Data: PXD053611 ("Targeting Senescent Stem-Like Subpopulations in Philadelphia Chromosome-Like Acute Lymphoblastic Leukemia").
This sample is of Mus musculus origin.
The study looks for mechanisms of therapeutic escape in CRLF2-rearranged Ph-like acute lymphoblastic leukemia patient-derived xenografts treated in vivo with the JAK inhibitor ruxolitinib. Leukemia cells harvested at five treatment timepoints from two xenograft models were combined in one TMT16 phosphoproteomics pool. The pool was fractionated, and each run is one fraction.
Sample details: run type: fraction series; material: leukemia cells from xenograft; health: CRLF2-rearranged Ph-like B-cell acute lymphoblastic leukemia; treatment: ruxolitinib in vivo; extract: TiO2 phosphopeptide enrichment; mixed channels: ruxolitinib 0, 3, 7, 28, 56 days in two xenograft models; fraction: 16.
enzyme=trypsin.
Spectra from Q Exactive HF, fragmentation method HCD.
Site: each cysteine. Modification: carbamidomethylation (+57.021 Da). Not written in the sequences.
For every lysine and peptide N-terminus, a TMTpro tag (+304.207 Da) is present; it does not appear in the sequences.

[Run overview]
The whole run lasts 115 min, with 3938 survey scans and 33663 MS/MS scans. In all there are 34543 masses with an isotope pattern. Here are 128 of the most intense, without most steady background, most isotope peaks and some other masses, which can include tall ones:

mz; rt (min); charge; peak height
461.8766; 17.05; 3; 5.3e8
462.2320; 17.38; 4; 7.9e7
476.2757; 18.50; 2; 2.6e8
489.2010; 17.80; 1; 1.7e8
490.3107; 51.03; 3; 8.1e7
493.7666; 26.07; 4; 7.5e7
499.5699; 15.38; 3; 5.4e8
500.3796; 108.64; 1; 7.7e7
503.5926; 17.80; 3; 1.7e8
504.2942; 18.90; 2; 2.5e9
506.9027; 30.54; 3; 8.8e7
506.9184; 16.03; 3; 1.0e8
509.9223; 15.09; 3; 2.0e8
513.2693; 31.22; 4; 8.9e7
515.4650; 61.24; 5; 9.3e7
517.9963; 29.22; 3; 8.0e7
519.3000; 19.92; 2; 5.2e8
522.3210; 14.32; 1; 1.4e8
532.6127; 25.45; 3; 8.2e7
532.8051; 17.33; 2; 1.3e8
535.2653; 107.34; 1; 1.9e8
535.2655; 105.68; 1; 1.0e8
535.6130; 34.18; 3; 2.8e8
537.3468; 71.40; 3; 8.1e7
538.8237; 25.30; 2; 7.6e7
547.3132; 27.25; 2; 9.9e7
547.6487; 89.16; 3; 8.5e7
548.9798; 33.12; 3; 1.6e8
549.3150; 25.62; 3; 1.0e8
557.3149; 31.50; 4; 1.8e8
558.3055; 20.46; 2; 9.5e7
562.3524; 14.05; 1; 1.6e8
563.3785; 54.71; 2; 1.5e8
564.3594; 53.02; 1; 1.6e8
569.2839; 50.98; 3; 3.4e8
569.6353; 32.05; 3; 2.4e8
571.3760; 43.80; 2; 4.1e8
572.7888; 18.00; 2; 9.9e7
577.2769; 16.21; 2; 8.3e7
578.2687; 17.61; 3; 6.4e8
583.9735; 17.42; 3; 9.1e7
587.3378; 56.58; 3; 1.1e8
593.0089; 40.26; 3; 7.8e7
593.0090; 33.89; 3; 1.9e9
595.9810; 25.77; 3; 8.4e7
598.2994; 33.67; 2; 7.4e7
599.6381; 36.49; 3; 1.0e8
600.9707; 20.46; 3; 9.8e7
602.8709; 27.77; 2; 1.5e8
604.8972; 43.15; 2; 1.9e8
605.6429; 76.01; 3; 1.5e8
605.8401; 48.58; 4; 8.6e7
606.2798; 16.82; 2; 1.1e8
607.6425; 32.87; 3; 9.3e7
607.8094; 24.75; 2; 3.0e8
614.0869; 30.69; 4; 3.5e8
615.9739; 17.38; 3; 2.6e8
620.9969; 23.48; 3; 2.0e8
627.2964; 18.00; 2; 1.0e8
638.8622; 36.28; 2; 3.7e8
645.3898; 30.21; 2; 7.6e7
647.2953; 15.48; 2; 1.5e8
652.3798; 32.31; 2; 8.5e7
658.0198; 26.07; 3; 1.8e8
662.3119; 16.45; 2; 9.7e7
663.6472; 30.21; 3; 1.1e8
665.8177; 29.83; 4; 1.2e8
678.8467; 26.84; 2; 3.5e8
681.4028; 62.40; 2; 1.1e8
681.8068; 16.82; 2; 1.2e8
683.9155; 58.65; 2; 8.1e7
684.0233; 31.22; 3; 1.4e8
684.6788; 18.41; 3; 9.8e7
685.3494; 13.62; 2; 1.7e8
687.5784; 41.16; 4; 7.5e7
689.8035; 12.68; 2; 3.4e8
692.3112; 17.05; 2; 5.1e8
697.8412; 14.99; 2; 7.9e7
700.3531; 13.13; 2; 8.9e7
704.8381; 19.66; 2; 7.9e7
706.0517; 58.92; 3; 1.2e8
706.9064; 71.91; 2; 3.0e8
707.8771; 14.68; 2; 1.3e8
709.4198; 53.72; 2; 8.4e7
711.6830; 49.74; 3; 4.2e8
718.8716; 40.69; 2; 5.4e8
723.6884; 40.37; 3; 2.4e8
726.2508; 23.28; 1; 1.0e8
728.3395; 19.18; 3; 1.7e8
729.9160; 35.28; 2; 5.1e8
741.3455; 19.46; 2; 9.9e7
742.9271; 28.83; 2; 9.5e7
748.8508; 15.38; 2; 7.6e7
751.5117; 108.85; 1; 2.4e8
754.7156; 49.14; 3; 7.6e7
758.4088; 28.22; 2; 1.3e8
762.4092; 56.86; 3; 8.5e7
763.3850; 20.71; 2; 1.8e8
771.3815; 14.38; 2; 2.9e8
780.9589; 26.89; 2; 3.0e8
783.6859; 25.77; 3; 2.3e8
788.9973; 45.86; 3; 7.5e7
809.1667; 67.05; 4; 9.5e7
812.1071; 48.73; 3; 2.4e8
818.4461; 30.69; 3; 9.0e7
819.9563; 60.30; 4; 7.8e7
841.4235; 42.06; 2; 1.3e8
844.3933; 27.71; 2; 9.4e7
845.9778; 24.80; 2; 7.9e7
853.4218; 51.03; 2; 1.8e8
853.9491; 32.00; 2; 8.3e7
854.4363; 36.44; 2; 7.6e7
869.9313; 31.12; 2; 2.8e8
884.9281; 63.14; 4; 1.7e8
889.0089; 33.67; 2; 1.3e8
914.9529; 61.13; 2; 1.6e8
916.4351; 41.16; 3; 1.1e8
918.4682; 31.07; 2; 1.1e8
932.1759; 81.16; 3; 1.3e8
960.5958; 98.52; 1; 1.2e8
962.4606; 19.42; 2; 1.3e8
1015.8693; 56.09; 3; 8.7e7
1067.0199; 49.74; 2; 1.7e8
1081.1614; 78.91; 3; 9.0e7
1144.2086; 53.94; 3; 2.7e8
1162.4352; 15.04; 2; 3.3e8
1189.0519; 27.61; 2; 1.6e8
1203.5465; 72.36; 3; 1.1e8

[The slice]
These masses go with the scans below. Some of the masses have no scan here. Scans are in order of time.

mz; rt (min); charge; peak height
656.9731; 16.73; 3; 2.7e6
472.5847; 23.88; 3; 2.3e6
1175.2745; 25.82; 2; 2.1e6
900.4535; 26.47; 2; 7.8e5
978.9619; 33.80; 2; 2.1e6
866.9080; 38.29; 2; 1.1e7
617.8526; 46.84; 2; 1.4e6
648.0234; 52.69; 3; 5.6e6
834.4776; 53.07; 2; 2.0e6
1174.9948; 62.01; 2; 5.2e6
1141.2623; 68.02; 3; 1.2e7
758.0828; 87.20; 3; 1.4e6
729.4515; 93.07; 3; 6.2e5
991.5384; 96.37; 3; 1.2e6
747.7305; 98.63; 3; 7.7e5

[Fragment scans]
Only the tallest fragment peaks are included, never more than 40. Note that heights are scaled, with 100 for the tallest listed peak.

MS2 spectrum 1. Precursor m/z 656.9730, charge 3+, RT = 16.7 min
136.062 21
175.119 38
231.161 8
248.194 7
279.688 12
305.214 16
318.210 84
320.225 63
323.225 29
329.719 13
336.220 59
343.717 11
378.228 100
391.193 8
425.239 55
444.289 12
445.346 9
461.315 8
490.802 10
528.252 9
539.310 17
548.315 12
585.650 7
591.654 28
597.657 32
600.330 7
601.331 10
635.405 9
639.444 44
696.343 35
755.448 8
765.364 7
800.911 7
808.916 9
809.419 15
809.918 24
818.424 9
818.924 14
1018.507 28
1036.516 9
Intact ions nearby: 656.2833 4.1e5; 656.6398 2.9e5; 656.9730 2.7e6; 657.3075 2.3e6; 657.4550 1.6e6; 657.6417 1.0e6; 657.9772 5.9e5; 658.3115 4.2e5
Sequence: RPQS(+79.97)PGVS(+79.97)PAHSER
Confidence in the match: 99%
Peak labels: y1 at 175.119 | b1++ at 231.161 | b2++ at 279.688 | intact tag at 305.214 | b3++ at 343.717 | b4-H3PO4++ at 378.228 | y3 at 391.193 | b1 at 461.315 | y4 at 528.252 | y6 at 696.343 | b4-H3PO4 at 755.448 | y7-H3PO4 at 765.364 | y10-H3PO4 at 1018.507

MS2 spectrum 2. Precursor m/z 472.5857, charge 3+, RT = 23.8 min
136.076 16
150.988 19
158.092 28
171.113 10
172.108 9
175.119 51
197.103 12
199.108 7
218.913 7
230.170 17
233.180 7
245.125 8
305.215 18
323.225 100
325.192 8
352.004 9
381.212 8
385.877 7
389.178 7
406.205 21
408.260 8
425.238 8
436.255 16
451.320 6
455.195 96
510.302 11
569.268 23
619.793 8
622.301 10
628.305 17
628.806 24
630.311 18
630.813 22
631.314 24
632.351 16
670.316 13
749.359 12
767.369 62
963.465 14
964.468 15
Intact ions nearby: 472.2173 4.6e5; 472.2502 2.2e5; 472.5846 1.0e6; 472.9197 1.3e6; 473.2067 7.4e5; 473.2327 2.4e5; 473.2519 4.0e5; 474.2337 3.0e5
Sequence: MGRPTYGSSR
Confidence in the match: 99%
Peak labels: immonium Y at 136.076 | y1-NH3 at 158.092 | y1 at 175.119 | y2-NH3 at 245.125 | intact tag at 305.215 | b3++ at 325.192 | y4-NH3 at 389.178 | y4 at 406.205 | a1 at 408.260 | b1 at 436.255 | y5 at 569.268 | b3-NH3 at 632.351 | y6 at 670.316 | y7-H2O at 749.359 | y7 at 767.369 | y9-NH3 at 963.465 | y9-NH3 iso1 at 964.468

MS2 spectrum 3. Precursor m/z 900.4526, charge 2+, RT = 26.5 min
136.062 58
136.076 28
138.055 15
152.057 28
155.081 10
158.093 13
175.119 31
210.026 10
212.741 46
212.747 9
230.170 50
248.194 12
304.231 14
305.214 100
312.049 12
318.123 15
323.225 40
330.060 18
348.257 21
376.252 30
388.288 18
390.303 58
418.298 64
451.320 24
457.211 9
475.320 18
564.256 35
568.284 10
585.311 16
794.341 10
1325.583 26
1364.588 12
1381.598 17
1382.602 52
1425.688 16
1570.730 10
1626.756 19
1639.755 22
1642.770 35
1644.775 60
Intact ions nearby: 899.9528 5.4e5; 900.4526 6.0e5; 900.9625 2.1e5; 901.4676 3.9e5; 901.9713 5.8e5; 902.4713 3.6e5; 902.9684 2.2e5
Sequence: LGPSTGSTTETQCR picked at isotope +1
Confidence in the match: 90%
Peak labels: y1-NH3 at 158.093 | y1 at 175.119 | intact tag at 305.214 | y2-NH3 at 318.123 | a1 at 390.303 | b1 at 418.298 | b2 at 475.320 | y4 at 564.256 | y6 at 794.341 | y13 at 1381.598 | y13 iso1 at 1382.602

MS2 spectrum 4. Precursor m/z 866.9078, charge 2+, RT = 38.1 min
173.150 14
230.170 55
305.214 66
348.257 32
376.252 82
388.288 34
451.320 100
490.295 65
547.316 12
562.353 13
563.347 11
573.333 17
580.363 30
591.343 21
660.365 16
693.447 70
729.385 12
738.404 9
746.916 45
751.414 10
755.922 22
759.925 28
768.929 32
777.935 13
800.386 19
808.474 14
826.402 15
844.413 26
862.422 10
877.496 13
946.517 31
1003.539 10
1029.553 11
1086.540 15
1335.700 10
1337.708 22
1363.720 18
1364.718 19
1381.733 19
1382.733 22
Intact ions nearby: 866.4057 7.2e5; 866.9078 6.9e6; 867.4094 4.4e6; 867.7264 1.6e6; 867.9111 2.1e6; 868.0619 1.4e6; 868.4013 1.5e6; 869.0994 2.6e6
Sequence: ANTS(+79.97)S(+79.97)DLEK
Confidence in the match: 98%
Peak labels: intact tag at 305.214 | a1 at 348.257 | b1 at 376.252 | y1 at 451.320 | b2 at 490.295 | y2-H2O at 562.353 | a3 at 563.347 | b3-H2O at 573.333 | y2 at 580.363 | b3 at 591.343 | b4-H3PO4 at 660.365 | y3 at 693.447 | y4 at 808.474 | y5-H3PO4 at 877.496

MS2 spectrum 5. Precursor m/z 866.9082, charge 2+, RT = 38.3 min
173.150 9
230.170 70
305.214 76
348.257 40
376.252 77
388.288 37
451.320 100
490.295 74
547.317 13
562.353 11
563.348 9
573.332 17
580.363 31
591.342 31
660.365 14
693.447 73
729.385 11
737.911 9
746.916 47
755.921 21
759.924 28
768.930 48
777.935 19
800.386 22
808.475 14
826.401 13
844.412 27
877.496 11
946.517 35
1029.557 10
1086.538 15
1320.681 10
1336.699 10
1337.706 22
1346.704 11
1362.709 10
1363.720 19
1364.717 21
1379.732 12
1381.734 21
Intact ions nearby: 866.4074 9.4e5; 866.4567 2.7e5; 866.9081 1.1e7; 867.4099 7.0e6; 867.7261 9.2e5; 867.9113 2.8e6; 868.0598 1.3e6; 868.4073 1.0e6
Same precursor as scan 4 and at about the same time. The peaks in common include scan 4's b1, b2, b3, y1, y2, y3 and y4.
Sequence: ANTS(+79.97)S(+79.97)DLEK
Confidence in the match: 95%
Peak labels: intact tag at 305.214 | a1 at 348.257 | b1 at 376.252 | y1 at 451.320 | b2 at 490.295 | y2-H2O at 562.353 | a3 at 563.348 | b3-H2O at 573.332 | y2 at 580.363 | b3 at 591.342 | b4-H3PO4 at 660.365 | y3 at 693.447 | y4 at 808.475 | y5-H3PO4 at 877.496

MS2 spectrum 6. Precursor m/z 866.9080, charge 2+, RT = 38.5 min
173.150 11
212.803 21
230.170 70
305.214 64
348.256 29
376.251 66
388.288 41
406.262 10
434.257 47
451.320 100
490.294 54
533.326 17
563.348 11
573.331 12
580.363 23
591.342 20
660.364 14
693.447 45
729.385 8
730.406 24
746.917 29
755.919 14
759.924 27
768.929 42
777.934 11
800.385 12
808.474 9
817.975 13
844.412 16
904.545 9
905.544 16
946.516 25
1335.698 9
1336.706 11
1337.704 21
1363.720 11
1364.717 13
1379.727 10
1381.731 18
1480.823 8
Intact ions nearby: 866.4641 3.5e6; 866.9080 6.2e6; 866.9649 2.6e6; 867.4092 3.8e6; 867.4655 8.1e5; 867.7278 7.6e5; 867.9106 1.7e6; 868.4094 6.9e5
Same precursor as scan 5 and at about the same time. The peaks in common include that scan's b1, b2, b3, y1, y2, y3 and y4.
Sequence: ANTS(+79.97)S(+79.97)DLEK
Confidence in the match: 98%
Peak labels: intact tag at 305.214 | a1 at 348.256 | b1 at 376.251 | y1 at 451.320 | b2 at 490.294 | a3 at 563.348 | b3-H2O at 573.331 | y2 at 580.363 | b3 at 591.342 | b4-H3PO4 at 660.364 | y3 at 693.447 | y4 at 808.474

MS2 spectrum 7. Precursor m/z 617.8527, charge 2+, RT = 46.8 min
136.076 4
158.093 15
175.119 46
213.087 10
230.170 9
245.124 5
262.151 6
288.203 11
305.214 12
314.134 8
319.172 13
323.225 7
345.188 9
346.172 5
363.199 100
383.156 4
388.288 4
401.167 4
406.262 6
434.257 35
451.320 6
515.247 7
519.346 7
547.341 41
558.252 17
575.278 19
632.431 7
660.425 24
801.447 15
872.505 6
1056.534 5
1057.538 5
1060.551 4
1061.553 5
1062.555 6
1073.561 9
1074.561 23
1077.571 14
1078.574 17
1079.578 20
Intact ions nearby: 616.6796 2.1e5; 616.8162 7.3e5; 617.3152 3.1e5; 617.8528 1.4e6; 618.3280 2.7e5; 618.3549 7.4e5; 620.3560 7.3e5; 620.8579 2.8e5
Sequence: ELLPDTSR
Confidence in the match: 99%
Peak labels: y1-NH3 at 158.093 | y1 at 175.119 | PD internal at 213.087 | y2-NH3 at 245.124 | y2 at 262.151 | intact tag at 305.214 | PDT internal at 314.134 | y3-H2O at 345.188 | y3-NH3 at 346.172 | y3 at 363.199 | PDTS internal at 401.167 | a1 at 406.262 | b1 at 434.257 | a2 at 519.346 | b2 at 547.341 | y5-NH3 at 558.252 | y5 at 575.278 | a3 at 632.431 | b3 at 660.425 | y7 at 801.447 | b5 at 872.505

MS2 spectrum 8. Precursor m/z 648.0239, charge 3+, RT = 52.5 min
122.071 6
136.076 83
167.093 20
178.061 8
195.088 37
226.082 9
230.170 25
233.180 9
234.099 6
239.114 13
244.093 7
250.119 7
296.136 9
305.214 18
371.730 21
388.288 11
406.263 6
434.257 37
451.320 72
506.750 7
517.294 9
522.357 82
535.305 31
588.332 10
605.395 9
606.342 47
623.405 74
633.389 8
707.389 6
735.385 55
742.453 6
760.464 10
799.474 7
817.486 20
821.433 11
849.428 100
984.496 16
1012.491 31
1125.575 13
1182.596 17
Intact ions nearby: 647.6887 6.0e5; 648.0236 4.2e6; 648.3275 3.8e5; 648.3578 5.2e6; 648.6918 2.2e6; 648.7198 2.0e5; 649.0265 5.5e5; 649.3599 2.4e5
Sequence: ETAENYLGHTAK
Confidence in the match: 99%
Peak labels: immonium Y at 136.076 | GH-CO internal at 167.093 | GH internal at 195.088 | EN-H2O internal at 226.082 | HT internal at 239.114 | EN internal at 244.093 | GHT internal at 296.136 | intact tag at 305.214 | y4-H2O++ at 371.730 | a1 at 406.263 | b1 at 434.257 | y1 at 451.320 | b2-H2O at 517.294 | y2 at 522.357 | b2 at 535.305 | b3-H2O at 588.332 | y3-H2O at 605.395 | b3 at 606.342 | y3 at 623.405 | a4 at 707.389 | b4 at 735.385 | y4-H2O at 742.453 | y4 at 760.464 | y5-H2O at 799.474 | y5 at 817.486 | a5 at 821.433 | b5 at 849.428 | a6 at 984.496 | b6 at 1012.491 | b7 at 1125.575 | b8 at 1182.596

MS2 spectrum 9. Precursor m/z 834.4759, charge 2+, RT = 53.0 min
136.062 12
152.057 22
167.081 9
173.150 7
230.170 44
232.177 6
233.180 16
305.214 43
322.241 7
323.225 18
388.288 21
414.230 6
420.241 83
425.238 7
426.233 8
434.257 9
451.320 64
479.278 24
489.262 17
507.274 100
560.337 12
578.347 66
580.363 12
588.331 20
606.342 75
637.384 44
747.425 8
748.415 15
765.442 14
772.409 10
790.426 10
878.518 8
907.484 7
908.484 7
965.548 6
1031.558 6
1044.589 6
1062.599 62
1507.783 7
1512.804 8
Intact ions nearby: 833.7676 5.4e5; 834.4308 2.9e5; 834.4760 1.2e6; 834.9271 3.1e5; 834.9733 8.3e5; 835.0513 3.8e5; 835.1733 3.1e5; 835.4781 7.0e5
Sequence: DSVPSLQGEK
Confidence in the match: 99%
Peak labels: intact tag at 305.214 | b1 at 420.241 | PSLQ internal at 426.233 | y1 at 451.320 | a2 at 479.278 | b2-H2O at 489.262 | b2 at 507.274 | a3 at 578.347 | y2 at 580.363 | b3-H2O at 588.331 | b3 at 606.342 | y3 at 637.384 | y4-H2O at 747.425 | y4-NH3 at 748.415 | y4 at 765.442 | b5-H2O at 772.409 | b5 at 790.426 | y5 at 878.518

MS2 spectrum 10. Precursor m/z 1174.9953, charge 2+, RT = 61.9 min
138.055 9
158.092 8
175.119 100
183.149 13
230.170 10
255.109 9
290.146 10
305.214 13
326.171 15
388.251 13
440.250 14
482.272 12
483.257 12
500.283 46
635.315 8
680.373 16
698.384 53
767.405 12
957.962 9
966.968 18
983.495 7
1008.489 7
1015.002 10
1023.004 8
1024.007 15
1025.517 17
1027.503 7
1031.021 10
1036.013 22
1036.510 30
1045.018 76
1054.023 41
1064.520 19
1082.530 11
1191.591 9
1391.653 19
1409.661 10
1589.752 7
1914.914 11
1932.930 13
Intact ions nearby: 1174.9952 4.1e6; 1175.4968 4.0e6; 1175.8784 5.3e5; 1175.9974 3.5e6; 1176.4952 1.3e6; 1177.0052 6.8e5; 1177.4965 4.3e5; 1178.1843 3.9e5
Sequence: M(+15.99)S(+79.97)CFSRPSMS(+79.97)PTPLDR
Confidence in the match: 50%
Next best: M(+15.99)SCFS(+79.97)RPSMS(+79.97)PTPLDR - 35%
Peak labels for the leading candidate: y1-NH3 at 158.092 | y1 at 175.119 | y2 at 290.146 | intact tag at 305.214 | PLD internal at 326.171 | y4-H2O at 482.272 | y4-NH3 at 483.257 | y4 at 500.283 | y6-H2O at 680.373 | y6 at 698.384 | y7-H3PO4 at 767.405 | y10-H3PO4 at 1082.530

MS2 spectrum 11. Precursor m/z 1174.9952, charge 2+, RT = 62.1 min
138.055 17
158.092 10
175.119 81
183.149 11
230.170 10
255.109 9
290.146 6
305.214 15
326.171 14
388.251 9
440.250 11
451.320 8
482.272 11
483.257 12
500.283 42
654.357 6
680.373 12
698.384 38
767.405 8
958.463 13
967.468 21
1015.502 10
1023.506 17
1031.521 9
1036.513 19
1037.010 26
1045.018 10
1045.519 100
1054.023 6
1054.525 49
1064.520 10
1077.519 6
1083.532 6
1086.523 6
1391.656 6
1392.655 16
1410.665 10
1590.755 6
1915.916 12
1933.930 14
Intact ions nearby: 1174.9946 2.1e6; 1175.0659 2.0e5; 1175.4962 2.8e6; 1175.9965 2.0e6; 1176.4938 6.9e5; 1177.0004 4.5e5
Sequence: MS(+79.97)CFSRPSM(+15.99)S(+79.97)PTPLDR
Confidence in the match: 45%
Next best: MSCFS(+79.97)RPSM(+15.99)S(+79.97)PTPLDR - 30%; MSCFSRPS(+79.97)M(+15.99)S(+79.97)PTPLDR - 10%
Peak labels for the leading candidate: y1-NH3 at 158.092 | y1 at 175.119 | y2 at 290.146 | intact tag at 305.214 | PLD internal at 326.171 | y4-H2O at 482.272 | y4-NH3 at 483.257 | y4 at 500.283 | y6-H2O at 680.373 | y6 at 698.384 | y7-H3PO4 at 767.405

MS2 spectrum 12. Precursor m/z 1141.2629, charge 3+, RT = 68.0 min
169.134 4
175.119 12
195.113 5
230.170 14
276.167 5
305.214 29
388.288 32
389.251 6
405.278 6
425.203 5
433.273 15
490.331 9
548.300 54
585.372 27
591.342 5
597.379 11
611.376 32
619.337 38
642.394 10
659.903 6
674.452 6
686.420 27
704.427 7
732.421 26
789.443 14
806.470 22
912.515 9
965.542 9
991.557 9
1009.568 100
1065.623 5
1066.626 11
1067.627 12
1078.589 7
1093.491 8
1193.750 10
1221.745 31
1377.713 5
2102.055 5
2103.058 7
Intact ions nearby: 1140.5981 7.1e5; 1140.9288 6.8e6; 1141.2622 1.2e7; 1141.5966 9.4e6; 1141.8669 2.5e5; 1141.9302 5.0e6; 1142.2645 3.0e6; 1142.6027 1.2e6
Sequence: QDAIGKPPPSSTSAGNQS(+79.97)PPETPVLTR picked at isotope +1
Confidence in the match: 98%
Peak labels: y1 at 175.119 | PP internal at 195.113 | y2 at 276.167 | intact tag at 305.214 | y3 at 389.251 | a1 at 405.278 | PPET internal at 425.203 | b1 at 433.273 | GK internal at 490.331 | b2 at 548.300 | y5 at 585.372 | a3 at 591.342 | b6++ at 611.376 | b3 at 619.337 | b7++ at 659.903 | AIGK internal at 674.452 | y6 at 686.420 | a4 at 704.427 | b4 at 732.421 | b5 at 789.443 | y8 at 912.515 | y9-H2O at 991.557 | y9 at 1009.568 | y10-H3PO4 at 1078.589 | a6 at 1193.750 | b6 at 1221.745 | y13-H3PO4 at 1377.713 | y21-H3PO4 at 2102.055 | y21-H3PO4 iso1 at 2103.058

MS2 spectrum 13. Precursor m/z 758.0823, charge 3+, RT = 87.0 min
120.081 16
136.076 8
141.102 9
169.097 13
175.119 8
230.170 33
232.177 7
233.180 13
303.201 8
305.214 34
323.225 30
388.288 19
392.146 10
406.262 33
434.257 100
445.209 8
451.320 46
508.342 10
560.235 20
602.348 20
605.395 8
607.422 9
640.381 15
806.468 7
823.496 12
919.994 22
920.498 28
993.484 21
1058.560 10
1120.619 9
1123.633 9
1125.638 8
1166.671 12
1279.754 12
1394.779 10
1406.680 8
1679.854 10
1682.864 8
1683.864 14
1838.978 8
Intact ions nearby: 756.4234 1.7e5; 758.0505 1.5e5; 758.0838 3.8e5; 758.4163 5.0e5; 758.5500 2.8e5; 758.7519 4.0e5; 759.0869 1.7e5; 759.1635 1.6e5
Sequence: EPAFEDITLESERK
Confidence in the match: 99%
Peak labels: immonium F at 120.081 | PA-CO internal at 141.102 | PA internal at 169.097 | intact tag at 305.214 | FED internal at 392.146 | a1 at 406.262 | b1 at 434.257 | PAFE internal at 445.209 | y1 at 451.320 | PAFED internal at 560.235 | b3 at 602.348 | y2 at 607.422 | y8++ at 640.381 | y4-NH3 at 806.468 | y4 at 823.496 | y13++ at 919.994 | y13++ iso1 at 920.498 | b6 at 993.484 | y7 at 1166.671 | y8 at 1279.754 | y9 at 1394.779 | y13 at 1838.978

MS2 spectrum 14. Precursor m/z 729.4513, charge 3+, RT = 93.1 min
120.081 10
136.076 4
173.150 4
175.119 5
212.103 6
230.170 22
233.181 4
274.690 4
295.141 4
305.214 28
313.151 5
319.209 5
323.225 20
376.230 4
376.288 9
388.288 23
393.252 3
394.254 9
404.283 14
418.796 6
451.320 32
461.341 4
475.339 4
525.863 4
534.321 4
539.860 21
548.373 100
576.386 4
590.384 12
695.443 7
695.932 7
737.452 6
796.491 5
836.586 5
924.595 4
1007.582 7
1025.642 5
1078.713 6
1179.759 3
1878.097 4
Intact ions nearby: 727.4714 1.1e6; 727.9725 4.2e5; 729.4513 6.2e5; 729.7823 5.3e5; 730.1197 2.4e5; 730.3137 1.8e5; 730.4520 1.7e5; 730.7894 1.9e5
Sequence: VKLETPNTFPK
Confidence in the match: 99%
Peak labels: immonium F at 120.081 | PN internal at 212.103 | y2++ at 274.690 | TPN-H2O internal at 295.141 | intact tag at 305.214 | TPN internal at 313.151 | a1 at 376.288 | b1 at 404.283 | b2++ at 418.796 | y1 at 451.320 | b3++ at 475.339 | b4++ at 539.860 | y2 at 548.373 | b5++ at 590.384 | y3 at 695.443 | b7++ at 695.932 | b8-H2O++ at 737.452 | y4 at 796.491 | b2 at 836.586 | y6 at 1007.582 | b4 at 1078.713 | b5 at 1179.759

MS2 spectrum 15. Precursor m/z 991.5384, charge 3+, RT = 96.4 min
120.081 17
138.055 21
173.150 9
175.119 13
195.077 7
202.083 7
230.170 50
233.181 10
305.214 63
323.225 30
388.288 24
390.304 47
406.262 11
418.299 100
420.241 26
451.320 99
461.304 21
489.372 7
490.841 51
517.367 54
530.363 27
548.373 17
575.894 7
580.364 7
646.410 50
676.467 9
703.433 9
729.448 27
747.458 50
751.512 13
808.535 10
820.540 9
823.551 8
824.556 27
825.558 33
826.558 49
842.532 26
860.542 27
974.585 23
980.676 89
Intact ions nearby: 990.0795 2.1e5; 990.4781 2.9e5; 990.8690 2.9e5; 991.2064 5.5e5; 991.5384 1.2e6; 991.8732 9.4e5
Sequence: IVETINS(+79.97)DSDSEFGIPKK picked at isotope +1
Confidence in the match: 35%
Next best: IVETINSDS(+79.97)DSEFGIPKK picked at isotope +1 - 35%; IVETINSDSDS(+79.97)EFGIPKK picked at isotope +1 - 25%
Peak labels for the leading candidate: immonium F at 120.081 | intact tag at 305.214 | a1 at 390.304 | b1 at 418.299 | y1 at 451.320 | a2 at 489.372 | y3++ at 490.841 | b2 at 517.367 | PK internal at 530.363 | y5++ at 575.894 | b3 at 646.410 | b4-H2O at 729.448 | b4 at 747.458 | b5-H2O at 842.532 | b5 at 860.542 | b6 at 974.585 | y3 at 980.676

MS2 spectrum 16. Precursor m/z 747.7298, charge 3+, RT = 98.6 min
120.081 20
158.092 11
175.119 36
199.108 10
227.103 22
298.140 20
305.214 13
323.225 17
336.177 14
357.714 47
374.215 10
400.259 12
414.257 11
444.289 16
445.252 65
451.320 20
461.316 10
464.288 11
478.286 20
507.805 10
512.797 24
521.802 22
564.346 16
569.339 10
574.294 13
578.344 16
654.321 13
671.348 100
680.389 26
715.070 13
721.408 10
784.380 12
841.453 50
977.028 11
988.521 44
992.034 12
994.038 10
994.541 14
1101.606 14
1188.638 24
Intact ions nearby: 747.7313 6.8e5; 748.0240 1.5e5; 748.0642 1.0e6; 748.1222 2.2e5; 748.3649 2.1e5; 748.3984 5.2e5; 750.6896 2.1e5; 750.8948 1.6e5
Sequence: RPSS(+79.97)LQSLFGLPEAAGAR
Confidence in the match: 75%
Next best: RPS(+79.97)SLQSLFGLPEAAGAR - 25%
Peak labels for the leading candidate: immonium F at 120.081 | y1-NH3 at 158.092 | y1 at 175.119 | PE-CO internal at 199.108 | PE internal at 227.103 | PEA internal at 298.140 | intact tag at 305.214 | y7++ at 336.177 | b4-H3PO4++ at 357.714 | y4 at 374.215 | b5-H3PO4++ at 414.257 | y5 at 445.252 | b1 at 461.316 | b6-H3PO4++ at 478.286 | b7-H3PO4++ at 521.802 | y6 at 574.294 | b8-H3PO4++ at 578.344 | y7-NH3 at 654.321 | y7 at 671.348 | b10-H3PO4++ at 680.389 | p-H3PO4+++ at 715.070 | y9 at 841.453 | y10 at 988.521 | y11 at 1101.606 | y12 at 1188.638

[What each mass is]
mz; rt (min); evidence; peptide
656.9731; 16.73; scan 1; RPQS(+79.97)PGVS(+79.97)PAHSER
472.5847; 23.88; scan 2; MGRPTYGSSR
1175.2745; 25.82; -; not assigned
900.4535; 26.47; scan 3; LGPSTGSTTETQCR picked at isotope +1
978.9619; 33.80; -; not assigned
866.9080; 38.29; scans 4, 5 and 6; ANTS(+79.97)S(+79.97)DLEK
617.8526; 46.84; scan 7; ELLPDTSR
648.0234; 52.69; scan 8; ETAENYLGHTAK
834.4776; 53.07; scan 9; DSVPSLQGEK
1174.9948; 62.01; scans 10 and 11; M(+15.99)S(+79.97)CFSRPSMS(+79.97)PTPLDR (site uncertain)
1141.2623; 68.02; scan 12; QDAIGKPPPSSTSAGNQS(+79.97)PPETPVLTR picked at isotope +1
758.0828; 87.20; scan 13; EPAFEDITLESERK
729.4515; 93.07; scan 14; VKLETPNTFPK
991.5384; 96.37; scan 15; IVETINS(+79.97)DSDSEFGIPKK picked at isotope +1 (site uncertain)
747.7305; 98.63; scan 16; RPSS(+79.97)LQSLFGLPEAAGAR (site uncertain)